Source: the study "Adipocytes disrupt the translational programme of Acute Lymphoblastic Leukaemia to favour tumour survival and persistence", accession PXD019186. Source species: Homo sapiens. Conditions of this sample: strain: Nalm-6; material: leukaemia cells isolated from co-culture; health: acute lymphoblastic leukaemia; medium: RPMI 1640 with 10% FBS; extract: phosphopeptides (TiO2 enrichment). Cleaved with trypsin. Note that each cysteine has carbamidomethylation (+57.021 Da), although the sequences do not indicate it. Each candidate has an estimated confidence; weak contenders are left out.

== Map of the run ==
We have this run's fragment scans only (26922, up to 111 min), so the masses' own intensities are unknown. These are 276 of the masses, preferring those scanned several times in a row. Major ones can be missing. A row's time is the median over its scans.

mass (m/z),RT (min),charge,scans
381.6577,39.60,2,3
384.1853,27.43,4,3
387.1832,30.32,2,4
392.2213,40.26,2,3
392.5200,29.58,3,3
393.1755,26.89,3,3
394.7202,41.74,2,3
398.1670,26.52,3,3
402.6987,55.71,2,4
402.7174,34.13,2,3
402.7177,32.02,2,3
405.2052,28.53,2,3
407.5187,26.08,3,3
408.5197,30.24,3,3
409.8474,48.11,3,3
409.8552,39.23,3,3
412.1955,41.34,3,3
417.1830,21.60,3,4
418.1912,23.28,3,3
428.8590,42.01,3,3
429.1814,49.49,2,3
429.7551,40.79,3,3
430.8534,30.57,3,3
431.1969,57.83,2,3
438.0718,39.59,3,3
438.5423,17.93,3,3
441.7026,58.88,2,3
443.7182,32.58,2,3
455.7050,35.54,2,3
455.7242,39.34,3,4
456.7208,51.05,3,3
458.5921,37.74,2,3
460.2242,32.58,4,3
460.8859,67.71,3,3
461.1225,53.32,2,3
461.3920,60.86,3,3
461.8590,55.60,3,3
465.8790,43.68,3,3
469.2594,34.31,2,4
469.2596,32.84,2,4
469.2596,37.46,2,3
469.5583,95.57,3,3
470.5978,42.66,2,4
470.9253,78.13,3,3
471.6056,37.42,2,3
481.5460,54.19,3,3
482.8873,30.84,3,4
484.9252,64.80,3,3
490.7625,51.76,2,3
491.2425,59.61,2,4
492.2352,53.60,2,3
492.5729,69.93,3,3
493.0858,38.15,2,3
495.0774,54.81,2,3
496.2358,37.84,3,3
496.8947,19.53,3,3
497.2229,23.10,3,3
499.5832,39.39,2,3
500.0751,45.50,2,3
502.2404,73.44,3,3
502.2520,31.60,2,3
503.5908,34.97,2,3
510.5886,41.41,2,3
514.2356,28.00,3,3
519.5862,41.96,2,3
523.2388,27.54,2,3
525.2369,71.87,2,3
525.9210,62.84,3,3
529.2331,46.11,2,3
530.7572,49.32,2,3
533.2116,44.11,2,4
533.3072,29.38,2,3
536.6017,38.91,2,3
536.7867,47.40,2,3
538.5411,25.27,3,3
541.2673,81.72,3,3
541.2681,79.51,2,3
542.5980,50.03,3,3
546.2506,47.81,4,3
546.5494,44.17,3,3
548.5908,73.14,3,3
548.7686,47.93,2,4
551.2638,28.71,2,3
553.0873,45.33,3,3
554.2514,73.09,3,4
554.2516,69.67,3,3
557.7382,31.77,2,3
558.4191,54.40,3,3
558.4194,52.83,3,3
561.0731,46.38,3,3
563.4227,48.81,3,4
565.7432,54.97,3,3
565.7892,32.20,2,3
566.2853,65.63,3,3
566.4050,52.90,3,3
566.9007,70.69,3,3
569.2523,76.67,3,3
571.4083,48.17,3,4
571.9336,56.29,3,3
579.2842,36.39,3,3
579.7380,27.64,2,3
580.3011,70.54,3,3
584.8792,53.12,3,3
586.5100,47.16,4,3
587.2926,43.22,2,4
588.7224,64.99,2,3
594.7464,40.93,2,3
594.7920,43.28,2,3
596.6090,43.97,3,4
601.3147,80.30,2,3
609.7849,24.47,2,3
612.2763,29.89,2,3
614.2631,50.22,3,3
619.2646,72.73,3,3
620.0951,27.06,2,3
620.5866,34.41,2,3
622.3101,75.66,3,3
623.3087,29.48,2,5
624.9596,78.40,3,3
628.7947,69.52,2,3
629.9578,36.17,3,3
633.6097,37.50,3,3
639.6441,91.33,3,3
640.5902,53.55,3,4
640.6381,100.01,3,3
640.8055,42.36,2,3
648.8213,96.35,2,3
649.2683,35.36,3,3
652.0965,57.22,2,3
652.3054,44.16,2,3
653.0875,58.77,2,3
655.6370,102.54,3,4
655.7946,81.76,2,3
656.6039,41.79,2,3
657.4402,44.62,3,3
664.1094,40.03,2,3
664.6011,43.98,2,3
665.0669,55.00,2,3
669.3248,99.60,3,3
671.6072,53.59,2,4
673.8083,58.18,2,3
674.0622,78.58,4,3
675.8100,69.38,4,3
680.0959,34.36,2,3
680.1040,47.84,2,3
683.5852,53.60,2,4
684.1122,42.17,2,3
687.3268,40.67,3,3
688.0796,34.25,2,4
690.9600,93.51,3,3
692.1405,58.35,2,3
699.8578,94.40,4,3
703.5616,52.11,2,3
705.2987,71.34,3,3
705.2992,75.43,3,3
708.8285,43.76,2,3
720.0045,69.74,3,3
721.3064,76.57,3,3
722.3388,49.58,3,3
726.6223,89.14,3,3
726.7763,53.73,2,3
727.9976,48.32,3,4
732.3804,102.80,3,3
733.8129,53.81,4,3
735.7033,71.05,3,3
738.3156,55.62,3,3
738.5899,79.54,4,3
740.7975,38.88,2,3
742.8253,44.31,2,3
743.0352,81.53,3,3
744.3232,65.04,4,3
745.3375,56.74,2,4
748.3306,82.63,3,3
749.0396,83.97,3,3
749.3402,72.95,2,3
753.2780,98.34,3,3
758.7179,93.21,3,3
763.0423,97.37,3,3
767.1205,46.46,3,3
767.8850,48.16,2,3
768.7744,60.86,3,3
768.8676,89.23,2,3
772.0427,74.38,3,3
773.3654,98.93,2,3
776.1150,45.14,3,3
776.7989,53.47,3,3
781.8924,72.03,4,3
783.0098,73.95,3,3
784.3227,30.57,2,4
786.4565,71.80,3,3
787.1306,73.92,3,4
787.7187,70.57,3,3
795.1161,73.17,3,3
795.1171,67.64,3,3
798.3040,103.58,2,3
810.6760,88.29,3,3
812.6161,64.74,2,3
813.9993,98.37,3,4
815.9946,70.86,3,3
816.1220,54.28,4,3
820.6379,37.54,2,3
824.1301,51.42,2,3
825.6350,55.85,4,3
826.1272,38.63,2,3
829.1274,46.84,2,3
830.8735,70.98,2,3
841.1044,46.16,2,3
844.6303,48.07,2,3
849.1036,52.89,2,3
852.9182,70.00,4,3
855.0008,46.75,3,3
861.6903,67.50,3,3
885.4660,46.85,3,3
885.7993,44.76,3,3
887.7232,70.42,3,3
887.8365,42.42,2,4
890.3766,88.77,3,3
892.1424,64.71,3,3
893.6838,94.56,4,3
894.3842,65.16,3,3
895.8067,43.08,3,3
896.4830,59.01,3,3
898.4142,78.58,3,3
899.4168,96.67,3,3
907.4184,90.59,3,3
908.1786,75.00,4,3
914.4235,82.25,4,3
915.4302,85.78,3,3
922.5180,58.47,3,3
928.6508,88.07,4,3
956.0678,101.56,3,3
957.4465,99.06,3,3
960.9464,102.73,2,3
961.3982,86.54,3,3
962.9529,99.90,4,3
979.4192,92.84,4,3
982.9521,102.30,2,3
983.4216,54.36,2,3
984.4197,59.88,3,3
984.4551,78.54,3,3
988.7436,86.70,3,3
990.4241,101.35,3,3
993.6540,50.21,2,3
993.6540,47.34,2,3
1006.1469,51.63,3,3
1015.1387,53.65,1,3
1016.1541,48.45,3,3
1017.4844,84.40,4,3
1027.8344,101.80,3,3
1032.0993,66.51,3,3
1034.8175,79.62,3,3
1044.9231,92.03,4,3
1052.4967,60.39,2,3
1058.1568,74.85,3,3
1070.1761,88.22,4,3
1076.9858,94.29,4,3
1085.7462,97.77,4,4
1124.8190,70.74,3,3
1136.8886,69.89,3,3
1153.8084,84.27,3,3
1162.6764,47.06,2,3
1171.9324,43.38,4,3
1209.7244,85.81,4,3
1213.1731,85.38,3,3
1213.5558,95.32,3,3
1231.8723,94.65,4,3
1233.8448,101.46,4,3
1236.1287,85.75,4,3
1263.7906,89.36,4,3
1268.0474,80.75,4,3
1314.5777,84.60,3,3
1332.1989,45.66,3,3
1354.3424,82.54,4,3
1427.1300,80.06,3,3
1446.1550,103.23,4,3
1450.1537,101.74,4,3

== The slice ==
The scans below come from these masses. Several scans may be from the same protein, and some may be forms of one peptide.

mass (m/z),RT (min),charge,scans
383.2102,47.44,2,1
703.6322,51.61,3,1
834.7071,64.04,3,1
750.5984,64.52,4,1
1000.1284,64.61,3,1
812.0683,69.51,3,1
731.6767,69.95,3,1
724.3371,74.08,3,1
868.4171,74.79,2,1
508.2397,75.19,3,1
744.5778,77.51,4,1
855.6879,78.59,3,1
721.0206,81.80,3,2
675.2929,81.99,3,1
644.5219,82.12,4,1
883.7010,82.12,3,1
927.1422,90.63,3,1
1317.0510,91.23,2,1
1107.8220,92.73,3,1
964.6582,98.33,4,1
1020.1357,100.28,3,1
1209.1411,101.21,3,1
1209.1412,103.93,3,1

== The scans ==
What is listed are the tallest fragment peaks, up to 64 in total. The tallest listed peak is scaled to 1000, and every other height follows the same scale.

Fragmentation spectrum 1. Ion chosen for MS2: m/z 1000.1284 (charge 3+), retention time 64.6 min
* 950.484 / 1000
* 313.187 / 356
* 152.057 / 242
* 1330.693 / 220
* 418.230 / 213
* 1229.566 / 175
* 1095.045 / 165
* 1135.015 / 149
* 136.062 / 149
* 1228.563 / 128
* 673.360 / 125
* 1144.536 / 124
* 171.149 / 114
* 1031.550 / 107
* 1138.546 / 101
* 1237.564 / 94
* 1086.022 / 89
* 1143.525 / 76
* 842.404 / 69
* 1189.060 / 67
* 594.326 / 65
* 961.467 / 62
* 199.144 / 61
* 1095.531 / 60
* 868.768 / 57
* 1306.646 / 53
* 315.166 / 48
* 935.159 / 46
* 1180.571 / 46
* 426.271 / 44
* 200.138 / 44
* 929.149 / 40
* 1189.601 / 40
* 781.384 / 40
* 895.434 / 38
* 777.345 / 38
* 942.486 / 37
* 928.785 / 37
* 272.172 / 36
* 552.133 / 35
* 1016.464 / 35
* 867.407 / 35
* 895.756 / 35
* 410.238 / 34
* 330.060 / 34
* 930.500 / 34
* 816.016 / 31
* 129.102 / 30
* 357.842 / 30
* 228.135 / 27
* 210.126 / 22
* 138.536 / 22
Candidate peptides:
#1 VVNITS(+79.97)PGHDASSRS(+79.97)PTTTASVSATAAPR: weak
#2 VVNIT(+79.97)SPGHDASSRS(+79.97)PTTTASVSATAAPR: very weak
#3 VVNITS(+79.97)PGHDASS(+79.97)RSPTTTASVSATAAPR: very weak
#4 VVNITS(+79.97)PGHDAS(+79.97)SRSPTTTASVSATAAPR: very weak
Positional isomers that this scan does not fully resolve.
From: ETS-related transcription factor Elf-2 (ELF2, Q15723), if the peptide is right
Assignments for the first candidate:
* 950.484 / 1000 [n/a]
* 313.187 / 356 [b3]
* 152.057 / 242 [n/a]
* 1330.693 / 220 [y14]
* 418.230 / 213 [n/a]
* 1229.566 / 175 [n/a]
* 1095.045 / 165 [n/a]
* 1135.015 / 149 [n/a]
* 136.062 / 149 [n/a]
* 1228.563 / 128 [n/a]
* 673.360 / 125 [y7]
* 1144.536 / 124 [n/a]
* 171.149 / 114 [a2]
* 1031.550 / 107 [y11]
* 1138.546 / 101 [n/a]
* 1237.564 / 94 [n/a]
* 1086.022 / 89 [n/a]
* 1143.525 / 76 [n/a]
* 842.404 / 69 [n/a]
* 1189.060 / 67 [n/a]
* 594.326 / 65 [n/a]
* 961.467 / 62 [n/a]
* 199.144 / 61 [b2]
* 1095.531 / 60 [n/a]
* 868.768 / 57 [n/a]
* 1306.646 / 53 [n/a]
* 315.166 / 48 [internal ATAA]
* 935.159 / 46 [n/a]
* 1180.571 / 46 [n/a]
* 426.271 / 44 [b4]
* 200.138 / 44 [n/a]
* 929.149 / 40 [n/a]
* 1189.601 / 40 [n/a]
* 781.384 / 40 [n/a]
* 895.434 / 38 [n/a]
* 777.345 / 38 [n/a]
* 942.486 / 37 [n/a]
* 928.785 / 37 [n/a]
* 272.172 / 36 [y2]
* 552.133 / 35 [n/a]
* 1016.464 / 35 [n/a]
* 867.407 / 35 [n/a]
* 895.756 / 35 [n/a]
* 410.238 / 34 [n/a]
* 330.060 / 34 [n/a]
* 930.500 / 34 [y10]
* 816.016 / 31 [n/a]
* 129.102 / 30 [n/a]
* 357.842 / 30 [n/a]
* 228.135 / 27 [n/a]
* 210.126 / 22 [n/a]
* 138.536 / 22 [n/a]

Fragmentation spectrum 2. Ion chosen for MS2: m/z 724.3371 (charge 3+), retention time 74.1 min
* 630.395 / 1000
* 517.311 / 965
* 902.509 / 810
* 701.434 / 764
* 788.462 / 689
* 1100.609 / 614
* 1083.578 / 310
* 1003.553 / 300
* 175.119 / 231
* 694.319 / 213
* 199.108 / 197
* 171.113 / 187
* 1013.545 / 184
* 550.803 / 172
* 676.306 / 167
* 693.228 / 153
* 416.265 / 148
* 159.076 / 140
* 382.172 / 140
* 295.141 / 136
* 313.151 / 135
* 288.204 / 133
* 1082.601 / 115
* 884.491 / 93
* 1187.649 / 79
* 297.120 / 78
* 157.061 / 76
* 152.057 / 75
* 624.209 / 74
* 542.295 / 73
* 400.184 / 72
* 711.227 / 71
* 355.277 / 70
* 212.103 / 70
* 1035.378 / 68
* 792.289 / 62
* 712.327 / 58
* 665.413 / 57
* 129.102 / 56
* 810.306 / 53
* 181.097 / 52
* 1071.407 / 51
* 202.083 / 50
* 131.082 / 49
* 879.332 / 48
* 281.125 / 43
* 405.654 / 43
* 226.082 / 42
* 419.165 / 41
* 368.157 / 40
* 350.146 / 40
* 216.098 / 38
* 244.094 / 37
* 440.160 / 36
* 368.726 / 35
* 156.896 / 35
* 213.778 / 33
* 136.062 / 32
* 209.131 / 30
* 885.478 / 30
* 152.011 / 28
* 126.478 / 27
Candidate peptides:
#1 TGSS(+79.97)PNSVSSSPTNSAITQLR: moderate
#2 TGS(+79.97)SPNSVSSSPTNSAITQLR: very weak
Positional isomers that this scan does not fully resolve.
From: Zinc finger E-box-binding homeobox 2 (ZEB2, O60315)
Assignments for the first candidate:
* 630.395 / 1000 [y5]
* 517.311 / 965 [y4]
* 902.509 / 810 [y8]
* 701.434 / 764 [y6]
* 788.462 / 689 [y7]
* 1100.609 / 614 [y10]
* 1083.578 / 310 [y10-17]
* 1003.553 / 300 [y9]
* 175.119 / 231 [y1]
* 694.319 / 213 [n/a]
* 199.108 / 197 [internal PT]
* 171.113 / 187 [internal PT-28]
* 1013.545 / 184 [n/a]
* 550.803 / 172 [y10^2]
* 676.306 / 167 [n/a]
* 693.228 / 153 [b7-18]
* 416.265 / 148 [y3]
* 159.076 / 140 [b2]
* 382.172 / 140 [n/a]
* 295.141 / 136 [internal PTN-18]
* 313.151 / 135 [internal PTN]
* 288.204 / 133 [y2]
* 1082.601 / 115 [y10-18]
* 884.491 / 93 [y8-18]
* 1187.649 / 79 [y11]
* 297.120 / 78 [n/a]
* 157.061 / 76 [n/a]
* 152.057 / 75 [n/a]
* 624.209 / 74 [b6]
* 542.295 / 73 [y10-17^2]
* 400.184 / 72 [internal SPTN]
* 711.227 / 71 [b7]
* 355.277 / 70 [n/a]
* 212.103 / 70 [internal PN]
* 1035.378 / 68 [n/a]
* 792.289 / 62 [b8-18]
* 712.327 / 58 [b8-98]
* 665.413 / 57 [n/a]
* 129.102 / 56 [n/a]
* 810.306 / 53 [b8]
* 181.097 / 52 [internal PT-18]
* 1071.407 / 51 [b11]
* 202.083 / 50 [internal NS]
* 131.082 / 49 [a2]
* 879.332 / 48 [b9-18]
* 281.125 / 43 [n/a]
* 405.654 / 43 [n/a]
* 226.082 / 42 [n/a]
* 419.165 / 41 [n/a]
* 368.157 / 40 [n/a]
* 350.146 / 40 [n/a]
* 216.098 / 38 [internal TN]
* 244.094 / 37 [n/a]
* 440.160 / 36 [n/a]
* 368.726 / 35 [n/a]
* 156.896 / 35 [n/a]
* 213.778 / 33 [n/a]
* 136.062 / 32 [n/a]
* 209.131 / 30 [n/a]
* 885.478 / 30 [y8-17]
* 152.011 / 28 [n/a]
* 126.478 / 27 [n/a]

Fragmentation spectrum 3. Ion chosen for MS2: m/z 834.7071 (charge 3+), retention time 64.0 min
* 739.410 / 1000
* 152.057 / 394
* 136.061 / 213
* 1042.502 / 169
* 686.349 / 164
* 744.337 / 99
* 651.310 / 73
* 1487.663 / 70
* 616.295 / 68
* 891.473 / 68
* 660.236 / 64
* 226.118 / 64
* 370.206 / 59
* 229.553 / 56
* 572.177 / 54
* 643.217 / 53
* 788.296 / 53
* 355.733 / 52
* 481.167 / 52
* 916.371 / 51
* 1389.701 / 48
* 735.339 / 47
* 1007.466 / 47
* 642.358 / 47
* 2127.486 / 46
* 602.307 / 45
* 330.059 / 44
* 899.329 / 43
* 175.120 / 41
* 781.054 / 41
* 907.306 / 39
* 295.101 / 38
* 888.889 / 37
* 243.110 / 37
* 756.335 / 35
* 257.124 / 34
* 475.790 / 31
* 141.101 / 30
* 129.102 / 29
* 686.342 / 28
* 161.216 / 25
Candidate peptides:
#1 QENCGAQQVPAGPGTST(+79.97)PPSSPVR: weak
#2 QENCGAQQVPAGPGTS(+79.97)TPPSSPVR: very weak
Positional isomers that this scan does not fully resolve.
From: tRNA-dihydrouridine(47) synthase [NAD(P)(+)]-like (DUS3L, Q96G46)
Assignments for the first candidate:
* 739.410 / 1000 [y7]
* 152.057 / 394 [n/a]
* 136.061 / 213 [n/a]
* 1042.502 / 169 [n/a]
* 686.349 / 164 [n/a]
* 744.337 / 99 [y15^2]
* 651.310 / 73 [y13-18^2]
* 1487.663 / 70 [y15]
* 616.295 / 68 [n/a]
* 891.473 / 68 [n/a]
* 660.236 / 64 [b6]
* 226.118 / 64 [internal PAG]
* 370.206 / 59 [y7^2]
* 229.553 / 56 [n/a]
* 572.177 / 54 [b5-17]
* 643.217 / 53 [b6-17]
* 788.296 / 53 [b7]
* 355.733 / 52 [n/a]
* 481.167 / 52 [n/a]
* 916.371 / 51 [b8]
* 1389.701 / 48 [y15-98]
* 735.339 / 47 [y15-18^2]
* 1007.466 / 47 [y9]
* 642.358 / 47 [y6]
* 2127.486 / 46 [n/a]
* 602.307 / 45 [n/a]
* 330.059 / 44 [n/a]
* 899.329 / 43 [b8-17]
* 175.120 / 41 [y1]
* 781.054 / 41 [n/a]
* 907.306 / 39 [n/a]
* 295.101 / 38 [n/a]
* 888.889 / 37 [n/a]
* 243.110 / 37 [n/a]
* 756.335 / 35 [n/a]
* 257.124 / 34 [internal QQ]
* 475.790 / 31 [n/a]
* 141.101 / 30 [n/a]
* 129.102 / 29 [n/a]
* 686.342 / 28 [n/a]
* 161.216 / 25 [n/a]

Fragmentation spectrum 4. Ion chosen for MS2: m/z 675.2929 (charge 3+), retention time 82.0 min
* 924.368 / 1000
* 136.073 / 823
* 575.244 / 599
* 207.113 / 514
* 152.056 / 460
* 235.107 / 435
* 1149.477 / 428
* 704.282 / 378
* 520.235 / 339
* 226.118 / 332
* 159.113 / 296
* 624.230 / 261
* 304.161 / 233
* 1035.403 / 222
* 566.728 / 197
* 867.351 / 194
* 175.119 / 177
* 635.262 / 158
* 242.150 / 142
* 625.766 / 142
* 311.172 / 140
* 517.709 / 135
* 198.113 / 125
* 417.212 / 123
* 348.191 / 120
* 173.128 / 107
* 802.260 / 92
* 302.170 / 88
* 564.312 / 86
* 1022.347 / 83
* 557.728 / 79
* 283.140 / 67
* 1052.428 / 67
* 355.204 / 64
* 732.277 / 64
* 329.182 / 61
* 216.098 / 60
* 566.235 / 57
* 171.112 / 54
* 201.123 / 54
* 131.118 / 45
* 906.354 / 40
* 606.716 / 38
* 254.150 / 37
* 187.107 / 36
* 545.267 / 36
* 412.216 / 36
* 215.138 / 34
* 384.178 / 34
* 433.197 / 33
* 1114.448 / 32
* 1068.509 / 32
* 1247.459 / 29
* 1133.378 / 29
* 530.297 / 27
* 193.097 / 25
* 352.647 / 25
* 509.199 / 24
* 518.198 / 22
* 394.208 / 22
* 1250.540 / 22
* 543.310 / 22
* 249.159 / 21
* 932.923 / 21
Candidate peptides:
#1 AYLQSITPQGYS(+79.97)DSEER: very strong
From: Zinc finger E-box-binding homeobox 2 (ZEB2, O60315)
Assignments:
* 924.368 / 1000 [y8-98]
* 136.073 / 823 [Y immonium]
* 575.244 / 599 [y10-98^2]
* 207.113 / 514 [a2]
* 152.056 / 460 [n/a]
* 235.107 / 435 [b2]
* 1149.477 / 428 [y10-98]
* 704.282 / 378 [y6-98]
* 520.235 / 339 [y4]
* 226.118 / 332 [internal PQ]
* 159.113 / 296 [n/a]
* 624.230 / 261 [y10^2]
* 304.161 / 233 [y2]
* 1035.403 / 222 [n/a]
* 566.728 / 197 [n/a]
* 867.351 / 194 [y7-98]
* 175.119 / 177 [y1]
* 635.262 / 158 [y5]
* 242.150 / 142 [internal LQ]
* 625.766 / 142 [y11-98^2]
* 311.172 / 140 [internal LQS-18]
* 517.709 / 135 [n/a]
* 198.113 / 125 [n/a]
* 417.212 / 123 [n/a]
* 348.191 / 120 [b3]
* 173.128 / 107 [internal SI-28]
* 802.260 / 92 [y6]
* 302.170 / 88 [internal SIT]
* 564.312 / 86 [n/a]
* 1022.347 / 83 [y8]
* 557.728 / 79 [n/a]
* 283.140 / 67 [internal PQG]
* 1052.428 / 67 [y9-98]
* 355.204 / 64 [n/a]
* 732.277 / 64 [n/a]
* 329.182 / 61 [internal LQS]
* 216.098 / 60 [internal QS]
* 566.235 / 57 [n/a]
* 171.112 / 54 [n/a]
* 201.123 / 54 [internal SI]
* 131.118 / 45 [n/a]
* 906.354 / 40 [n/a]
* 606.716 / 38 [n/a]
* 254.150 / 37 [n/a]
* 187.107 / 36 [n/a]
* 545.267 / 36 [b5-18]
* 412.216 / 36 [n/a]
* 215.138 / 34 [internal IT]
* 384.178 / 34 [n/a]
* 433.197 / 33 [n/a]
* 1114.448 / 32 [n/a]
* 1068.509 / 32 [n/a]
* 1247.459 / 29 [y10]
* 1133.378 / 29 [y9-17]
* 530.297 / 27 [n/a]
* 193.097 / 25 [n/a]
* 352.647 / 25 [y6-98^2]
* 509.199 / 24 [n/a]
* 518.198 / 22 [n/a]
* 394.208 / 22 [n/a]
* 1250.540 / 22 [n/a]
* 543.310 / 22 [n/a]
* 249.159 / 21 [n/a]
* 932.923 / 21 [n/a]

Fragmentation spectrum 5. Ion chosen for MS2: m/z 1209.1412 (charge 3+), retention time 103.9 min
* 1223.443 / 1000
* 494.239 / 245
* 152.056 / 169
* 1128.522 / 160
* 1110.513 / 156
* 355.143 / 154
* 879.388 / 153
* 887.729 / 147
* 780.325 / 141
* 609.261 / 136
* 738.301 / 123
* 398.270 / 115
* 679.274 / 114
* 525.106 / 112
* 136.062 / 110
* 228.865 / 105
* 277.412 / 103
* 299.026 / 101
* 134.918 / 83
Candidate peptides:
#1 HLAGYES(+79.97)SSTLMTSELESTSLGDS(+79.97)DEEDTMSR: very weak
#2 HLAGYESSS(+79.97)TLMTSELESTSLGDS(+79.97)DEEDTMSR: very weak
#3 HLAGYESS(+79.97)STLMTSELESTSLGDS(+79.97)DEEDTMSR: very weak
#4 HLAGYESSSTLMTS(+79.97)ELESTSLGDS(+79.97)DEEDTMSR: very weak
Positional isomers that this scan does not fully resolve.
From: Segment polarity protein dishevelled homolog DVL-2 (DVL2, O14641), if the peptide is right
Assignments for the first candidate:
* 1223.443 / 1000 [y11-98]
* 494.239 / 245 [y4]
* 152.056 / 169 [n/a]
* 1128.522 / 160 [b11-98]
* 1110.513 / 156 [n/a]
* 355.143 / 154 [n/a]
* 879.388 / 153 [n/a]
* 887.729 / 147 [n/a]
* 780.325 / 141 [n/a]
* 609.261 / 136 [y5]
* 738.301 / 123 [y6]
* 398.270 / 115 [n/a]
* 679.274 / 114 [b12^2]
* 525.106 / 112 [n/a]
* 136.062 / 110 [n/a]
* 228.865 / 105 [n/a]
* 277.412 / 103 [n/a]
* 299.026 / 101 [n/a]
* 134.918 / 83 [n/a]

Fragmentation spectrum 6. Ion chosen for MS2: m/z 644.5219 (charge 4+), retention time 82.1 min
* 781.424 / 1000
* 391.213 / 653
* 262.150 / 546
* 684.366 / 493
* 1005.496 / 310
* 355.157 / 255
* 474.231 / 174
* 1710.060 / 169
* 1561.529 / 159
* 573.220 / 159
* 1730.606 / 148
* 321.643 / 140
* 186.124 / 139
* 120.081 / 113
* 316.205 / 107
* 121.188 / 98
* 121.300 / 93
Candidate peptides: unidentified

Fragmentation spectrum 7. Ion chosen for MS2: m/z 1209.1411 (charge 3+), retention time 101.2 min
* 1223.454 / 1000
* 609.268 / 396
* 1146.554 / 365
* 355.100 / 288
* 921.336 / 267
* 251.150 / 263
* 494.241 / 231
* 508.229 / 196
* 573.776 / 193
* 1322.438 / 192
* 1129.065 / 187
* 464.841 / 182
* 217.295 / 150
Candidate peptides:
#1 HLAGYESSSTLMTSELES(+79.97)TSLGDS(+79.97)DEEDTMSR: very weak
#2 HLAGYESSSTLMTS(+79.97)ELESTSLGDS(+79.97)DEEDTMSR: very weak
#3 HLAGYESSSTLMTSELESTS(+79.97)LGDS(+79.97)DEEDTMSR: very weak
#4 HLAGYESSSTLMT(+79.97)SELESTSLGDS(+79.97)DEEDTMSR: very weak
Positional isomers that this scan does not fully resolve.
From: Segment polarity protein dishevelled homolog DVL-2 (DVL2, O14641), if the peptide is right
Assignments for the first candidate:
* 1223.454 / 1000 [y11-98]
* 609.268 / 396 [y5]
* 1146.554 / 365 [b11]
* 355.100 / 288 [n/a]
* 921.336 / 267 [n/a]
* 251.150 / 263 [b2]
* 494.241 / 231 [y4]
* 508.229 / 196 [b10-18^2]
* 573.776 / 193 [b11^2]
* 1322.438 / 192 [n/a]
* 1129.065 / 187 [n/a]
* 464.841 / 182 [n/a]
* 217.295 / 150 [n/a]

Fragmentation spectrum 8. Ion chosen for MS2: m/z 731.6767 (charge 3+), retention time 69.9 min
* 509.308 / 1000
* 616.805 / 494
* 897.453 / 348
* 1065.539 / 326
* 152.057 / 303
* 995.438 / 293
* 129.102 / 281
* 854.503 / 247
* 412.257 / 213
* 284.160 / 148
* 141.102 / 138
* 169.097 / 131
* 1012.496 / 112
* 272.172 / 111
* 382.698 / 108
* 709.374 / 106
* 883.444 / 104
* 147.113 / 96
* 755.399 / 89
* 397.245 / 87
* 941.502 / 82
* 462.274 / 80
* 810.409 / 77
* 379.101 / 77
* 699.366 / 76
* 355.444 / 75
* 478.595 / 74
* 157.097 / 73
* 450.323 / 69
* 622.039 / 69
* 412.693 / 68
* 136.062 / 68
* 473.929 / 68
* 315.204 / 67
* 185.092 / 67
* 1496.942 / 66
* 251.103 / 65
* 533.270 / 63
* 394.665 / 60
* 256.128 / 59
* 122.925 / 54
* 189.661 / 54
Candidate peptides:
#1 SPVLSNTTTEPASTMS(+79.97)PPPAK: strong
From: Ubiquitin carboxyl-terminal hydrolase 36 (USP36, Q9P275)
Assignments:
* 509.308 / 1000 [y5]
* 616.805 / 494 [n/a]
* 897.453 / 348 [y9-98]
* 1065.539 / 326 [y11-98]
* 152.057 / 303 [n/a]
* 995.438 / 293 [n/a]
* 129.102 / 281 [y1-18]
* 854.503 / 247 [n/a]
* 412.257 / 213 [y4]
* 284.160 / 148 [b3]
* 141.102 / 138 [internal PA-28]
* 169.097 / 131 [internal PA]
* 1012.496 / 112 [b10-18]
* 272.172 / 111 [n/a]
* 382.698 / 108 [n/a]
* 709.374 / 106 [y7-98]
* 883.444 / 104 [b9-18]
* 147.113 / 96 [y1]
* 755.399 / 89 [n/a]
* 397.245 / 87 [b4]
* 941.502 / 82 [n/a]
* 462.274 / 80 [n/a]
* 810.409 / 77 [n/a]
* 379.101 / 77 [n/a]
* 699.366 / 76 [b7]
* 355.444 / 75 [n/a]
* 478.595 / 74 [n/a]
* 157.097 / 73 [a2]
* 450.323 / 69 [n/a]
* 622.039 / 69 [n/a]
* 412.693 / 68 [n/a]
* 136.062 / 68 [n/a]
* 473.929 / 68 [n/a]
* 315.204 / 67 [y3]
* 185.092 / 67 [b2]
* 1496.942 / 66 [n/a]
* 251.103 / 65 [n/a]
* 533.270 / 63 [y11-98^2]
* 394.665 / 60 [n/a]
* 256.128 / 59 [internal PAS]
* 122.925 / 54 [n/a]
* 189.661 / 54 [n/a]

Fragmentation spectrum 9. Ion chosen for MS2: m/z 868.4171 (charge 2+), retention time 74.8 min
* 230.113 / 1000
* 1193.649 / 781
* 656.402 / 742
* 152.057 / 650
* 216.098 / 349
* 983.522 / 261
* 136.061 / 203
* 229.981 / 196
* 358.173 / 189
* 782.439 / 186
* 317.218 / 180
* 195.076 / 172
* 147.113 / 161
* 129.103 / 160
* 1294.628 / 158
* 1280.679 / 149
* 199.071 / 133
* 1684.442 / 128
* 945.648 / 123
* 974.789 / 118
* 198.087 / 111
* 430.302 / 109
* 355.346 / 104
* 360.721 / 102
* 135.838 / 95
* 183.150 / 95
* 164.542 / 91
Candidate peptides:
#1 TQQSPISNGS(+79.97)PELGIK: strong
From: ETS-related transcription factor Elf-2 (ELF2, Q15723)
Assignments:
* 230.113 / 1000 [b2]
* 1193.649 / 781 [y12-98]
* 656.402 / 742 [y6]
* 152.057 / 650 [n/a]
* 216.098 / 349 [internal QS]
* 983.522 / 261 [y10-98]
* 136.061 / 203 [n/a]
* 229.981 / 196 [n/a]
* 358.173 / 189 [b3]
* 782.439 / 186 [y8-98]
* 317.218 / 180 [y3]
* 195.076 / 172 [n/a]
* 147.113 / 161 [y1]
* 129.103 / 160 [y1-18]
* 1294.628 / 158 [n/a]
* 1280.679 / 149 [y13-98]
* 199.071 / 133 [n/a]
* 1684.442 / 128 [n/a]
* 945.648 / 123 [n/a]
* 974.789 / 118 [n/a]
* 198.087 / 111 [internal QS-18]
* 430.302 / 109 [y4]
* 355.346 / 104 [n/a]
* 360.721 / 102 [n/a]
* 135.838 / 95 [n/a]
* 183.150 / 95 [n/a]
* 164.542 / 91 [n/a]

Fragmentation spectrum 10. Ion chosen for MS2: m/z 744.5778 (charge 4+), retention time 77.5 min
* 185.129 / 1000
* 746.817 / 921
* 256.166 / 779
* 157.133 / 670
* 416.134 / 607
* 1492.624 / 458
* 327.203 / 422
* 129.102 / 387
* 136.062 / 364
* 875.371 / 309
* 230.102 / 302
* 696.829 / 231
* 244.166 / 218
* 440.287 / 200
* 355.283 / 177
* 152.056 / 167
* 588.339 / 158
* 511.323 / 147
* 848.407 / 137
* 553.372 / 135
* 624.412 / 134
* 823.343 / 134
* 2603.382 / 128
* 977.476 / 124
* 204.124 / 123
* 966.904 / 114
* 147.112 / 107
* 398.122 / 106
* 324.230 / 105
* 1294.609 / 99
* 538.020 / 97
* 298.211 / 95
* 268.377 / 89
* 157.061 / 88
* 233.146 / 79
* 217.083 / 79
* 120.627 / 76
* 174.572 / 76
Candidate peptides:
#1 LAALALASSENSSST(+79.97)PEECEEMSEKPK: weak
#2 LAALALASSENSS(+79.97)STPEECEEMSEKPK: very weak
#3 LAALALASSENSSS(+79.97)TPEECEEMSEKPK: very weak
Positional isomers that this scan does not fully resolve.
From: Nucleolar protein 56 (NOP56, O00567)
Assignments for the first candidate:
* 185.129 / 1000 [b2]
* 746.817 / 921 [y12^2]
* 256.166 / 779 [b3]
* 157.133 / 670 [a2]
* 416.134 / 607 [n/a]
* 1492.624 / 458 [y12]
* 327.203 / 422 [internal AALA]
* 129.102 / 387 [y1-18]
* 136.062 / 364 [n/a]
* 875.371 / 309 [y15-98^2]
* 230.102 / 302 [n/a]
* 696.829 / 231 [n/a]
* 244.166 / 218 [y2]
* 440.287 / 200 [b5]
* 355.283 / 177 [n/a]
* 152.056 / 167 [n/a]
* 588.339 / 158 [y5]
* 511.323 / 147 [n/a]
* 848.407 / 137 [y7]
* 553.372 / 135 [b6]
* 624.412 / 134 [b7]
* 823.343 / 134 [n/a]
* 2603.382 / 128 [n/a]
* 977.476 / 124 [y8]
* 204.124 / 123 [n/a]
* 966.904 / 114 [n/a]
* 147.112 / 107 [y1]
* 398.122 / 106 [n/a]
* 324.230 / 105 [n/a]
* 1294.609 / 99 [n/a]
* 538.020 / 97 [n/a]
* 298.211 / 95 [internal LAL]
* 268.377 / 89 [n/a]
* 157.061 / 88 [n/a]
* 233.146 / 79 [n/a]
* 217.083 / 79 [internal SE]
* 120.627 / 76 [n/a]
* 174.572 / 76 [n/a]

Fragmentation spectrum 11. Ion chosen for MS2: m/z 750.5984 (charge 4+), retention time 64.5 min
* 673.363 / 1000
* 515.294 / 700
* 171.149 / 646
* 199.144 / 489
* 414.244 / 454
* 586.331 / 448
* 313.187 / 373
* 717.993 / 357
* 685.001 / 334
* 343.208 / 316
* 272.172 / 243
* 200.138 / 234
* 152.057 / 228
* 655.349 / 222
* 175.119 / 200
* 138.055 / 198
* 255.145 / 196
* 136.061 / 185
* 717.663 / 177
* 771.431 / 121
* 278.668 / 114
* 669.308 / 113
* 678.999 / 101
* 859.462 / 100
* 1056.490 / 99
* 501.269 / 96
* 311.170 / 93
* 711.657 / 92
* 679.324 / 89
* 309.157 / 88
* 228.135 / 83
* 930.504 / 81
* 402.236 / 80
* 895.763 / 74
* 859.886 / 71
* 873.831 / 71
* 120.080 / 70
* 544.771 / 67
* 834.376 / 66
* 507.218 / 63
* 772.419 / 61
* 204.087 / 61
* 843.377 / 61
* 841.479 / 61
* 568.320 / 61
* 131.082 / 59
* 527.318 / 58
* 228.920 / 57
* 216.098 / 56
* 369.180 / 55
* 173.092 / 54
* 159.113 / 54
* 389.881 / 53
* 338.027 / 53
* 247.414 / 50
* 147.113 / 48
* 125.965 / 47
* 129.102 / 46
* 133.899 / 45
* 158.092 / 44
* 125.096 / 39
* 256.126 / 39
Candidate peptides:
#1 VVNITS(+79.97)PGHDASSRS(+79.97)PTTTASVSATAAPR picked at isotope +1: weak
#2 VVNITS(+79.97)PGHDASS(+79.97)RSPTTTASVSATAAPR picked at isotope +1: very weak
#3 VVNITS(+79.97)PGHDAS(+79.97)SRSPTTTASVSATAAPR picked at isotope +1: very weak
#4 VVNITS(+79.97)PGHDASSRSPTTT(+79.97)ASVSATAAPR picked at isotope +1: very weak
Positional isomers that this scan does not fully resolve.
From: ETS-related transcription factor Elf-2 (ELF2, Q15723), if the peptide is right
Assignments for the first candidate:
* 673.363 / 1000 [y7]
* 515.294 / 700 [y5]
* 171.149 / 646 [a2]
* 199.144 / 489 [b2]
* 414.244 / 454 [y4]
* 586.331 / 448 [y6]
* 313.187 / 373 [b3]
* 717.993 / 357 [y21^3 13C]
* 685.001 / 334 [n/a]
* 343.208 / 316 [y3]
* 272.172 / 243 [y2]
* 200.138 / 234 [internal NI-28]
* 152.057 / 228 [n/a]
* 655.349 / 222 [y7-18]
* 175.119 / 200 [y1]
* 138.055 / 198 [n/a]
* 255.145 / 196 [y2-17]
* 136.061 / 185 [n/a]
* 717.663 / 177 [y21^3]
* 771.431 / 121 [n/a]
* 278.668 / 114 [n/a]
* 669.308 / 113 [n/a]
* 678.999 / 101 [n/a]
* 859.462 / 100 [y9]
* 1056.490 / 99 [n/a]
* 501.269 / 96 [n/a]
* 311.170 / 93 [n/a]
* 711.657 / 92 [n/a]
* 679.324 / 89 [n/a]
* 309.157 / 88 [n/a]
* 228.135 / 83 [internal NI]
* 930.504 / 81 [y10]
* 402.236 / 80 [n/a]
* 895.763 / 74 [n/a]
* 859.886 / 71 [n/a]
* 873.831 / 71 [n/a]
* 120.080 / 70 [n/a]
* 544.771 / 67 [n/a]
* 834.376 / 66 [b16-98^2]
* 507.218 / 63 [n/a]
* 772.419 / 61 [n/a]
* 204.087 / 61 [n/a]
* 843.377 / 61 [n/a]
* 841.479 / 61 [n/a]
* 568.320 / 61 [y6-18]
* 131.082 / 59 [n/a]
* 527.318 / 58 [b5]
* 228.920 / 57 [n/a]
* 216.098 / 56 [n/a]
* 369.180 / 55 [n/a]
* 173.092 / 54 [internal TA]
* 159.113 / 54 [n/a]
* 389.881 / 53 [n/a]
* 338.027 / 53 [n/a]
* 247.414 / 50 [n/a]
* 147.113 / 48 [n/a]
* 125.965 / 47 [n/a]
* 129.102 / 46 [n/a]
* 133.899 / 45 [n/a]
* 158.092 / 44 [y1-17]
* 125.096 / 39 [n/a]
* 256.126 / 39 [n/a]

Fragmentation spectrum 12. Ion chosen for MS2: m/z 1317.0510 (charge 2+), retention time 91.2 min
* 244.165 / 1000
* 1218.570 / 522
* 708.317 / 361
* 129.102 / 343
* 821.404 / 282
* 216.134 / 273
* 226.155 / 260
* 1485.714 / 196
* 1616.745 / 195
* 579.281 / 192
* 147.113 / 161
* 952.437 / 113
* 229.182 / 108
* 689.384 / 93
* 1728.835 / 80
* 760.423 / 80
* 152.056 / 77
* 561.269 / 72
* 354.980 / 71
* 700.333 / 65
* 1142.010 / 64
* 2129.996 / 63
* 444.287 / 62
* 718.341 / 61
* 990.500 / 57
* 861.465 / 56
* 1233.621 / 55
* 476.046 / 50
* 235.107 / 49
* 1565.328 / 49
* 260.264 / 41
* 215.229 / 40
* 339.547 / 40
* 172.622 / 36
Candidate peptides:
#1 SFSKEELMS(+79.97)S(+79.97)DLEETAGSTSIPK: very strong
From: Nucleolar protein 56 (NOP56, O00567)
Assignments:
* 244.165 / 1000 [y2]
* 1218.570 / 522 [n/a]
* 708.317 / 361 [b6]
* 129.102 / 343 [y1-18]
* 821.404 / 282 [b7]
* 216.134 / 273 [internal SK]
* 226.155 / 260 [y2-18]
* 1485.714 / 196 [n/a]
* 1616.745 / 195 [n/a]
* 579.281 / 192 [b5]
* 147.113 / 161 [y1]
* 952.437 / 113 [b8]
* 229.182 / 108 [n/a]
* 689.384 / 93 [y7]
* 1728.835 / 80 [n/a]
* 760.423 / 80 [y8]
* 152.056 / 77 [n/a]
* 561.269 / 72 [b5-18]
* 354.980 / 71 [n/a]
* 700.333 / 65 [n/a]
* 1142.010 / 64 [n/a]
* 2129.996 / 63 [n/a]
* 444.287 / 62 [y4]
* 718.341 / 61 [n/a]
* 990.500 / 57 [y10]
* 861.465 / 56 [y9]
* 1233.621 / 55 [n/a]
* 476.046 / 50 [n/a]
* 235.107 / 49 [b2]
* 1565.328 / 49 [n/a]
* 260.264 / 41 [n/a]
* 215.229 / 40 [n/a]
* 339.547 / 40 [n/a]
* 172.622 / 36 [n/a]

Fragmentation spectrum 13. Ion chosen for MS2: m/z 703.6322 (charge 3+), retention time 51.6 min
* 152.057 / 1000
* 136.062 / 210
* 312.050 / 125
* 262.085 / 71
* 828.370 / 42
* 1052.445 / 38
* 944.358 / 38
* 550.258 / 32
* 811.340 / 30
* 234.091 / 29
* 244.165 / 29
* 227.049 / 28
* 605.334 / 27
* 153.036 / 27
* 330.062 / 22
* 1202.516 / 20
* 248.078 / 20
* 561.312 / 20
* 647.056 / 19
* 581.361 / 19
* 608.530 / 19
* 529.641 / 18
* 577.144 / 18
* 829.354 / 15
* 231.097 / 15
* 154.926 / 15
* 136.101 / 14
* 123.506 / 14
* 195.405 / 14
Candidate peptides:
#1 TCPVHESPSGIDTSETS(+79.97)PK: weak
#2 TCPVHESPSGIDTS(+79.97)ETSPK: very weak
#3 TCPVHESPSGIDTSET(+79.97)SPK: very weak
#4 TCPVHESPSGIDT(+79.97)SETSPK: very weak
Positional isomers that this scan does not fully resolve.
From: GON-4-like protein (GON4L, Q3T8J9)
Assignments for the first candidate:
* 152.057 / 1000 [n/a]
* 136.062 / 210 [n/a]
* 312.050 / 125 [n/a]
* 262.085 / 71 [b2]
* 828.370 / 42 [n/a]
* 1052.445 / 38 [b10]
* 944.358 / 38 [y8]
* 550.258 / 32 [n/a]
* 811.340 / 30 [b7]
* 234.091 / 29 [a2]
* 244.165 / 29 [y2]
* 227.049 / 28 [n/a]
* 605.334 / 27 [n/a]
* 153.036 / 27 [n/a]
* 330.062 / 22 [n/a]
* 1202.516 / 20 [n/a]
* 248.078 / 20 [n/a]
* 561.312 / 20 [n/a]
* 647.056 / 19 [n/a]
* 581.361 / 19 [n/a]
* 608.530 / 19 [n/a]
* 529.641 / 18 [n/a]
* 577.144 / 18 [n/a]
* 829.354 / 15 [n/a]
* 231.097 / 15 [n/a]
* 154.926 / 15 [n/a]
* 136.101 / 14 [n/a]
* 123.506 / 14 [n/a]
* 195.405 / 14 [n/a]

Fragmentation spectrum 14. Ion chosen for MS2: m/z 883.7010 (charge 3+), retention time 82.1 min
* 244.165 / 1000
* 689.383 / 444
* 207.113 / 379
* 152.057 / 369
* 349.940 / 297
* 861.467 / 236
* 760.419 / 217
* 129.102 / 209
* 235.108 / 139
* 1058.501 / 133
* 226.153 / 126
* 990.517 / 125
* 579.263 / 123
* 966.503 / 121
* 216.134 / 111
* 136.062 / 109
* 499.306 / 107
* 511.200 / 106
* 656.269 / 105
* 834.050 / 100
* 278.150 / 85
Candidate peptides:
#1 SFS(+79.97)KEELM(+15.99)SS(+79.97)DLEETAGSTSIPK: very weak
#2 SFS(+79.97)KEELM(+15.99)S(+79.97)SDLEETAGSTSIPK: very weak
#3 SFSKEELM(+15.99)S(+79.97)S(+79.97)DLEETAGSTSIPK: very weak
Positional isomers that this scan does not fully resolve.
From: Nucleolar protein 56 (NOP56, O00567)
Assignments for the first candidate:
* 244.165 / 1000 [y2]
* 689.383 / 444 [y7]
* 207.113 / 379 [a2]
* 152.057 / 369 [n/a]
* 349.940 / 297 [n/a]
* 861.467 / 236 [y9]
* 760.419 / 217 [y8]
* 129.102 / 209 [y1-18]
* 235.108 / 139 [b2]
* 1058.501 / 133 [n/a]
* 226.153 / 126 [y2-18]
* 990.517 / 125 [y10]
* 579.263 / 123 [n/a]
* 966.503 / 121 [n/a]
* 216.134 / 111 [n/a]
* 136.062 / 109 [n/a]
* 499.306 / 107 [n/a]
* 511.200 / 106 [n/a]
* 656.269 / 105 [n/a]
* 834.050 / 100 [n/a]
* 278.150 / 85 [n/a]

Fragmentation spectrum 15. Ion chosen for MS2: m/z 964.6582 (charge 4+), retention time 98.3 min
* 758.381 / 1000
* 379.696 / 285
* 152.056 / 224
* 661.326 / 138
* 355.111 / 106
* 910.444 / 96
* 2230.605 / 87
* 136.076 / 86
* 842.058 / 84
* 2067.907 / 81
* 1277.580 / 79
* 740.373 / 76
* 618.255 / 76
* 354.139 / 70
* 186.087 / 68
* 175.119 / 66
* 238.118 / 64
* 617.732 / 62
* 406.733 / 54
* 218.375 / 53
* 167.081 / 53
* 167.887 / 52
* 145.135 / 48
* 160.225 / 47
Candidate peptides: unknown

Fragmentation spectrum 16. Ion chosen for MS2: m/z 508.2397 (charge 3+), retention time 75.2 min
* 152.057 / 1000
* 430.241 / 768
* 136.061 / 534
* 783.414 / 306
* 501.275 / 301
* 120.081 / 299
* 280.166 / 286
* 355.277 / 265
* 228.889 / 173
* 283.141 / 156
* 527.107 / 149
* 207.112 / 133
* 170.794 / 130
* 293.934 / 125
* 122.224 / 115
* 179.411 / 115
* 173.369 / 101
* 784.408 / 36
Candidate peptides:
#1 SFS(+79.97)PLQPGQAPTGR: weak
#2 S(+79.97)FSPLQPGQAPTGR: very weak
Positional isomers that this scan does not fully resolve.
From: Autophagy-related protein 9A (ATG9A, Q7Z3C6), if the peptide is right
Assignments for the first candidate:
* 152.057 / 1000 [n/a]
* 430.241 / 768 [y4]
* 136.061 / 534 [n/a]
* 783.414 / 306 [y8]
* 501.275 / 301 [y5]
* 120.081 / 299 [F immonium]
* 280.166 / 286 [n/a]
* 355.277 / 265 [n/a]
* 228.889 / 173 [n/a]
* 283.141 / 156 [internal QPG]
* 527.107 / 149 [n/a]
* 207.112 / 133 [a2]
* 170.794 / 130 [n/a]
* 293.934 / 125 [n/a]
* 122.224 / 115 [n/a]
* 179.411 / 115 [n/a]
* 173.369 / 101 [n/a]
* 784.408 / 36 [n/a]

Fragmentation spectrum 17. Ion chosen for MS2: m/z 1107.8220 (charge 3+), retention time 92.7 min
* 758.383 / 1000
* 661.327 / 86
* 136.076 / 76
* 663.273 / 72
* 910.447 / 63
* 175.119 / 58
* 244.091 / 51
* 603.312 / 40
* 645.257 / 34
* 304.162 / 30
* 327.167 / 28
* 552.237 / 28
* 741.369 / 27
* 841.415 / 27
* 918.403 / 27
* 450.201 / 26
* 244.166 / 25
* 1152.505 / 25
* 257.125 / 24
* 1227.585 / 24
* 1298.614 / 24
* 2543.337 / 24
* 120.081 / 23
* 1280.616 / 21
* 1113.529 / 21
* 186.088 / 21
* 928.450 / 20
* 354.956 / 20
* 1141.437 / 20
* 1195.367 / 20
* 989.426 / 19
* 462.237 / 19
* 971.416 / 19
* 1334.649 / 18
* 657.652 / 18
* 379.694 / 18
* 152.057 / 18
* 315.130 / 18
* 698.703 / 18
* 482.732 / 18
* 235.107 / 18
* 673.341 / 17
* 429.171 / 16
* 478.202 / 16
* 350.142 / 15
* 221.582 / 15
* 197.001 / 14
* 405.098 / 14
Candidate peptides:
#1 AYDGAGQPSAAYLSMSQGAVANANST(+79.97)PPPYER: moderate
#2 AYDGAGQPSAAYLSMSQGAVANANS(+79.97)TPPPYER: very weak
Positional isomers that this scan does not fully resolve.
From: RNA-binding protein 14 (RBM14, Q96PK6)
Assignments for the first candidate:
* 758.383 / 1000 [y6]
* 661.327 / 86 [y5]
* 136.076 / 76 [Y immonium]
* 663.273 / 72 [b7]
* 910.447 / 63 [n/a]
* 175.119 / 58 [y1]
* 244.091 / 51 [internal DGA]
* 603.312 / 40 [internal PSAAYL]
* 645.257 / 34 [b7-18]
* 304.162 / 30 [y2]
* 327.167 / 28 [internal PSAA]
* 552.237 / 28 [n/a]
* 741.369 / 27 [n/a]
* 841.415 / 27 [y7-98]
* 918.403 / 27 [b10]
* 450.201 / 26 [y3-17]
* 244.166 / 25 [n/a]
* 1152.505 / 25 [b12]
* 257.125 / 24 [internal AGQ]
* 1227.585 / 24 [y11-98]
* 1298.614 / 24 [y12-98]
* 2543.337 / 24 [n/a]
* 120.081 / 23 [n/a]
* 1280.616 / 21 [n/a]
* 1113.529 / 21 [y10-98]
* 186.088 / 21 [internal GQ]
* 928.450 / 20 [y8-98]
* 354.956 / 20 [n/a]
* 1141.437 / 20 [n/a]
* 1195.367 / 20 [n/a]
* 989.426 / 19 [b11]
* 462.237 / 19 [n/a]
* 971.416 / 19 [b11-18]
* 1334.649 / 18 [n/a]
* 657.652 / 18 [n/a]
* 379.694 / 18 [y6^2]
* 152.057 / 18 [n/a]
* 315.130 / 18 [n/a]
* 698.703 / 18 [n/a]
* 482.732 / 18 [n/a]
* 235.107 / 18 [b2]
* 673.341 / 17 [n/a]
* 429.171 / 16 [n/a]
* 478.202 / 16 [n/a]
* 350.142 / 15 [n/a]
* 221.582 / 15 [n/a]
* 197.001 / 14 [n/a]
* 405.098 / 14 [n/a]

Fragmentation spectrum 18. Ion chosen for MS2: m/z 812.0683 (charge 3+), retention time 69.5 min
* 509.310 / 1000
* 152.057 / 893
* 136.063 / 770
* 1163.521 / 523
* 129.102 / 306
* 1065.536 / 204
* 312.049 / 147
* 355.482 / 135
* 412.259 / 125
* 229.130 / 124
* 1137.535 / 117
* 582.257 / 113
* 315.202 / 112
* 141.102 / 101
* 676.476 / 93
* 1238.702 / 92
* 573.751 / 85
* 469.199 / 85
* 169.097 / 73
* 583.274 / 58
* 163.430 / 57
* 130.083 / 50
Candidate peptides:
#1 LKSPVLSNTTTEPASTMS(+79.97)PPPAK: weak
#2 LKSPVLSNTTTEPAS(+79.97)TMSPPPAK: very weak
#3 LKSPVLSNTTTEPAST(+79.97)MSPPPAK: very weak
Positional isomers that this scan does not fully resolve.
From: Ubiquitin carboxyl-terminal hydrolase 36 (USP36, Q9P275), if the peptide is right
Assignments for the first candidate:
* 509.310 / 1000 [y5]
* 152.057 / 893 [n/a]
* 136.063 / 770 [n/a]
* 1163.521 / 523 [y11]
* 129.102 / 306 [y1-18]
* 1065.536 / 204 [y11-98]
* 312.049 / 147 [n/a]
* 355.482 / 135 [n/a]
* 412.259 / 125 [y4]
* 229.130 / 124 [n/a]
* 1137.535 / 117 [n/a]
* 582.257 / 113 [y11^2]
* 315.202 / 112 [y3]
* 141.102 / 101 [internal PA-28]
* 676.476 / 93 [n/a]
* 1238.702 / 92 [n/a]
* 573.751 / 85 [y11-17^2]
* 469.199 / 85 [n/a]
* 169.097 / 73 [internal PA]
* 583.274 / 58 [n/a]
* 163.430 / 57 [n/a]
* 130.083 / 50 [n/a]

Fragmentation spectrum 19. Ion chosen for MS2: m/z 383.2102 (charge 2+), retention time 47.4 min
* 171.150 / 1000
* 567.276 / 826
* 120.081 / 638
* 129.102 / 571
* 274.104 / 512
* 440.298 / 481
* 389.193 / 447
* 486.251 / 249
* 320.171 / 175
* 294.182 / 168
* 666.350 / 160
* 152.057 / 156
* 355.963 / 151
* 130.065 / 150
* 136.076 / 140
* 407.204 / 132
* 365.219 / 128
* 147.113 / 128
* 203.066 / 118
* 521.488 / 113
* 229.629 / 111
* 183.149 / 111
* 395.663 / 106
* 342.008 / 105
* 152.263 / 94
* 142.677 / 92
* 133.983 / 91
Candidate peptides: no peptide assigned

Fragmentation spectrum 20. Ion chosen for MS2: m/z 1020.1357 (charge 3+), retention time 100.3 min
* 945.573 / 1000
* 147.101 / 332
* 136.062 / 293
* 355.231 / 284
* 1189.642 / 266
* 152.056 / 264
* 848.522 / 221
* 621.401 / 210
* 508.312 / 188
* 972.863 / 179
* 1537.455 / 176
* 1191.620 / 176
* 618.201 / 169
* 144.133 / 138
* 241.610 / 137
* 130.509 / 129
Candidate peptides:
#1 ASSISLDHNS(+79.97)VSSSSENSDEPLNLTFIK: very weak
#2 ASSIS(+79.97)LDHNSVSSSSENSDEPLNLTFIK: very weak
#3 ASSISLDHNSVS(+79.97)SSSENSDEPLNLTFIK: very weak
#4 ASSISLDHNSVSSSS(+79.97)ENSDEPLNLTFIK: very weak
Positional isomers that this scan does not fully resolve.
From: Zinc finger E-box-binding homeobox 2 (ZEB2, O60315), if the peptide is right
Assignments for the first candidate:
* 945.573 / 1000 [y8]
* 147.101 / 332 [n/a]
* 136.062 / 293 [n/a]
* 355.231 / 284 [n/a]
* 1189.642 / 266 [y10]
* 152.056 / 264 [n/a]
* 848.522 / 221 [y7]
* 621.401 / 210 [y5]
* 508.312 / 188 [y4]
* 972.863 / 179 [n/a]
* 1537.455 / 176 [n/a]
* 1191.620 / 176 [n/a]
* 618.201 / 169 [n/a]
* 144.133 / 138 [n/a]
* 241.610 / 137 [n/a]
* 130.509 / 129 [n/a]

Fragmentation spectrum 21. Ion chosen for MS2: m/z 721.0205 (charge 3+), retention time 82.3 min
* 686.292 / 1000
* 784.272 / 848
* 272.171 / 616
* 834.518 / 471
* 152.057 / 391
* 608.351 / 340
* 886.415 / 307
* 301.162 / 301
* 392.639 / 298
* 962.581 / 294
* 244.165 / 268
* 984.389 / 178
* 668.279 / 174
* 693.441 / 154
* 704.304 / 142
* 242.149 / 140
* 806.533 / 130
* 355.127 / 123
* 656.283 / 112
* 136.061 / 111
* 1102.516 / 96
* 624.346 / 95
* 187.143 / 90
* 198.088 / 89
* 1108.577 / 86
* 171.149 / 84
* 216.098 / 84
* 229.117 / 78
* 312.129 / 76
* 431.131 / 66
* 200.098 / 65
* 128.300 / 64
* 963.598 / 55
Candidate peptides:
#1 GSRPPLILQS(+79.97)Q(+0.98)SLPCSSPR: very weak
#2 GSRPPLILQSQSLPCSS(+79.97)PR picked at isotope +1: very weak
From: Nipped-B-like protein (NIPBL, Q6KC79), if the peptide is right
Assignments for the first candidate:
* 686.292 / 1000 [y6-17]
* 784.272 / 848 [n/a]
* 272.171 / 616 [y2]
* 834.518 / 471 [b8]
* 152.057 / 391 [n/a]
* 608.351 / 340 [b6]
* 886.415 / 307 [y8-17]
* 301.162 / 301 [b3]
* 392.639 / 298 [n/a]
* 962.581 / 294 [b9]
* 244.165 / 268 [n/a]
* 984.389 / 178 [n/a]
* 668.279 / 174 [n/a]
* 693.441 / 154 [n/a]
* 704.304 / 142 [n/a]
* 242.149 / 140 [internal LQ]
* 806.533 / 130 [n/a]
* 355.127 / 123 [n/a]
* 656.283 / 112 [n/a]
* 136.061 / 111 [n/a]
* 1102.516 / 96 [n/a]
* 624.346 / 95 [b12-98^2]
* 187.143 / 90 [n/a]
* 198.088 / 89 [n/a]
* 1108.577 / 86 [n/a]
* 171.149 / 84 [n/a]
* 216.098 / 84 [n/a]
* 229.117 / 78 [n/a]
* 312.129 / 76 [n/a]
* 431.131 / 66 [n/a]
* 200.098 / 65 [n/a]
* 128.300 / 64 [n/a]
* 963.598 / 55 [n/a]

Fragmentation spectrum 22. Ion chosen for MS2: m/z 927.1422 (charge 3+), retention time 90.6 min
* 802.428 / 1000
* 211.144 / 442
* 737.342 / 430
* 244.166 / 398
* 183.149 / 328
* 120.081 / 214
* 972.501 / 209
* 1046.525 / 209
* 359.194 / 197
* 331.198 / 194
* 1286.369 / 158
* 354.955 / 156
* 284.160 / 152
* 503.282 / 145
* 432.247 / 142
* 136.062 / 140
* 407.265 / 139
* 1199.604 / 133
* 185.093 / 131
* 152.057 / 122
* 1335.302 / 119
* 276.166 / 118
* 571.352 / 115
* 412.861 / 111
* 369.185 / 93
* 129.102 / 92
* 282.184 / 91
Candidate peptides:
#1 ISTVAVQSVNAGAPLITSTS(+79.97)PTTATSPK: moderate
#2 ISTVAVQSVNAGAPLITST(+79.97)SPTTATSPK: very weak
Positional isomers that this scan does not fully resolve.
From: ETS-related transcription factor Elf-2 (ELF2, Q15723)
Assignments for the first candidate:
* 802.428 / 1000 [y8]
* 211.144 / 442 [internal PL]
* 737.342 / 430 [n/a]
* 244.166 / 398 [y2]
* 183.149 / 328 [internal PL-28]
* 120.081 / 214 [n/a]
* 972.501 / 209 [y10-98]
* 1046.525 / 209 [n/a]
* 359.194 / 197 [internal STVA]
* 331.198 / 194 [y3]
* 1286.369 / 158 [n/a]
* 354.955 / 156 [n/a]
* 284.160 / 152 [b3-18]
* 503.282 / 145 [y5]
* 432.247 / 142 [y4]
* 136.062 / 140 [n/a]
* 407.265 / 139 [n/a]
* 1199.604 / 133 [n/a]
* 185.093 / 131 [internal SP]
* 152.057 / 122 [n/a]
* 1335.302 / 119 [n/a]
* 276.166 / 118 [n/a]
* 571.352 / 115 [b6]
* 412.861 / 111 [n/a]
* 369.185 / 93 [n/a]
* 129.102 / 92 [y1-18]
* 282.184 / 91 [internal APL]

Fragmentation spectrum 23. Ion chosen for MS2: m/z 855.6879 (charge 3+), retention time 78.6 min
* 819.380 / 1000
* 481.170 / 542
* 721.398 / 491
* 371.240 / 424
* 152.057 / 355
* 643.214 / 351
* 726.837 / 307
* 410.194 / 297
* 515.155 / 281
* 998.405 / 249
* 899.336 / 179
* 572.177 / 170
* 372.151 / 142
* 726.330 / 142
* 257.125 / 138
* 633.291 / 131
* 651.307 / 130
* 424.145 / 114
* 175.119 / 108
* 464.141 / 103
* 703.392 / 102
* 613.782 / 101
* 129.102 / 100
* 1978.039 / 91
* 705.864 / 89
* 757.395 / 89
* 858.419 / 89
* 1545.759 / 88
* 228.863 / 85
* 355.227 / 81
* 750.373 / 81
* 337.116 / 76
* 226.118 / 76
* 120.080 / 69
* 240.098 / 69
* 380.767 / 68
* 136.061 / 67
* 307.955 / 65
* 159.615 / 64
Candidate peptides:
#1 (-17.03)-QENCGAQQVPAGPGTST(+79.97)PPSS(+79.97)PVR: very weak
#2 (-17.03)-QENCGAQQVPAGPGTS(+79.97)TPPSS(+79.97)PVR: very weak
#3 (-17.03)-QENCGAQQVPAGPGT(+79.97)STPPSS(+79.97)PVR: very weak
Positional isomers that this scan does not fully resolve.
From: tRNA-dihydrouridine(47) synthase [NAD(P)(+)]-like (DUS3L, Q96G46), if the peptide is right
Assignments for the first candidate:
* 819.380 / 1000 [y7]
* 481.170 / 542 [n/a]
* 721.398 / 491 [y7-98]
* 371.240 / 424 [y3]
* 152.057 / 355 [n/a]
* 643.214 / 351 [b6]
* 726.837 / 307 [n/a]
* 410.194 / 297 [y7^2]
* 515.155 / 281 [b4]
* 998.405 / 249 [b9]
* 899.336 / 179 [b8]
* 572.177 / 170 [b5]
* 372.151 / 142 [n/a]
* 726.330 / 142 [n/a]
* 257.125 / 138 [internal QQ]
* 633.291 / 131 [n/a]
* 651.307 / 130 [n/a]
* 424.145 / 114 [n/a]
* 175.119 / 108 [y1]
* 464.141 / 103 [n/a]
* 703.392 / 102 [n/a]
* 613.782 / 101 [n/a]
* 129.102 / 100 [n/a]
* 1978.039 / 91 [n/a]
* 705.864 / 89 [n/a]
* 757.395 / 89 [n/a]
* 858.419 / 89 [n/a]
* 1545.759 / 88 [n/a]
* 228.863 / 85 [n/a]
* 355.227 / 81 [n/a]
* 750.373 / 81 [n/a]
* 337.116 / 76 [b3-18]
* 226.118 / 76 [internal PAG]
* 120.080 / 69 [n/a]
* 240.098 / 69 [n/a]
* 380.767 / 68 [n/a]
* 136.061 / 67 [n/a]
* 307.955 / 65 [n/a]
* 159.615 / 64 [n/a]

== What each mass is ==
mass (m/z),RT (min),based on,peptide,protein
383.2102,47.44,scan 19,no label,-
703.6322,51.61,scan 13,TCPVHESPSGIDTSETS(+79.97)PK (site uncertain),GON4L
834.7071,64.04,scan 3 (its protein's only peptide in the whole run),QENCGAQQVPAGPGTST(+79.97)PPSSPVR (site uncertain),DUS3L (rests on one peptide)
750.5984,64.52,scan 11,VVNITS(+79.97)PGHDASSRS(+79.97)PTTTASVSATAAPR picked at isotope +1 (only a guess),"ELF2, if the peptide is right"
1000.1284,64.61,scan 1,VVNITS(+79.97)PGHDASSRS(+79.97)PTTTASVSATAAPR (only a guess),"ELF2, if the peptide is right"
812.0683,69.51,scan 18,LKSPVLSNTTTEPASTMS(+79.97)PPPAK (only a guess),"USP36, if the peptide is right"
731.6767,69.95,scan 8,SPVLSNTTTEPASTMS(+79.97)PPPAK,USP36
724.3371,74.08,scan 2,TGSS(+79.97)PNSVSSSPTNSAITQLR (site uncertain),ZEB2
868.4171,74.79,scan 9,TQQSPISNGS(+79.97)PELGIK,ELF2
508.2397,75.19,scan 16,SFS(+79.97)PLQPGQAPTGR (only a guess),"ATG9A, if the peptide is right"
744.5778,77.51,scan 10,LAALALASSENSSST(+79.97)PEECEEMSEKPK (site uncertain),NOP56
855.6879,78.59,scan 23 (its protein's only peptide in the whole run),(-17.03)-QENCGAQQVPAGPGTST(+79.97)PPSS(+79.97)PVR (only a guess),"DUS3L, if the peptide is right (rests on one peptide)"
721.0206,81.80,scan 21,GSRPPLILQS(+79.97)Q(+0.98)SLPCSSPR (only a guess),"NIPBL, if the peptide is right"
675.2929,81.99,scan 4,AYLQSITPQGYS(+79.97)DSEER,ZEB2
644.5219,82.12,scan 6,no label,-
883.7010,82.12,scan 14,SFS(+79.97)KEELM(+15.99)SS(+79.97)DLEETAGSTSIPK (site uncertain),NOP56
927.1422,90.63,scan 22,ISTVAVQSVNAGAPLITSTS(+79.97)PTTATSPK (site uncertain),ELF2
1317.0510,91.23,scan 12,SFSKEELMS(+79.97)S(+79.97)DLEETAGSTSIPK,NOP56
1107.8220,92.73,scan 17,AYDGAGQPSAAYLSMSQGAVANANST(+79.97)PPPYER (site uncertain),RBM14
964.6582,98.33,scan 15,no label,-
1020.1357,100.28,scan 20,ASSISLDHNS(+79.97)VSSSSENSDEPLNLTFIK (only a guess),"ZEB2, if the peptide is right"
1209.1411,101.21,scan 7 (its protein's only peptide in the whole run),HLAGYESSSTLMTSELES(+79.97)TSLGDS(+79.97)DEEDTMSR (only a guess),"DVL2, if the peptide is right (rests on one peptide)"
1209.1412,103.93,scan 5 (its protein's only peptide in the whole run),HLAGYES(+79.97)SSTLMTSELESTSLGDS(+79.97)DEEDTMSR (only a guess),"DVL2, if the peptide is right (rests on one peptide)"

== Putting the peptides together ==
- Scans 2 and 4: 2 peptides of Zinc finger E-box-binding homeobox 2 (ZEB2, O60315). These scans cover residues 350-370 and 1111-1127 of its 1214 residues. Scan 20 may belong here too.
- Scans 9 and 22: 2 peptides of ETS-related transcription factor Elf-2 (ELF2, Q15723). These scans cover residues 182-197 and 405-432 of its 593 residues. Scans 1 and 11 may belong here too.
- Scans 10, 12 and 14: 2 peptides of Nucleolar protein 56 (NOP56, O00567). These scans cover residues 454-480 and 511-533 of its 594 residues.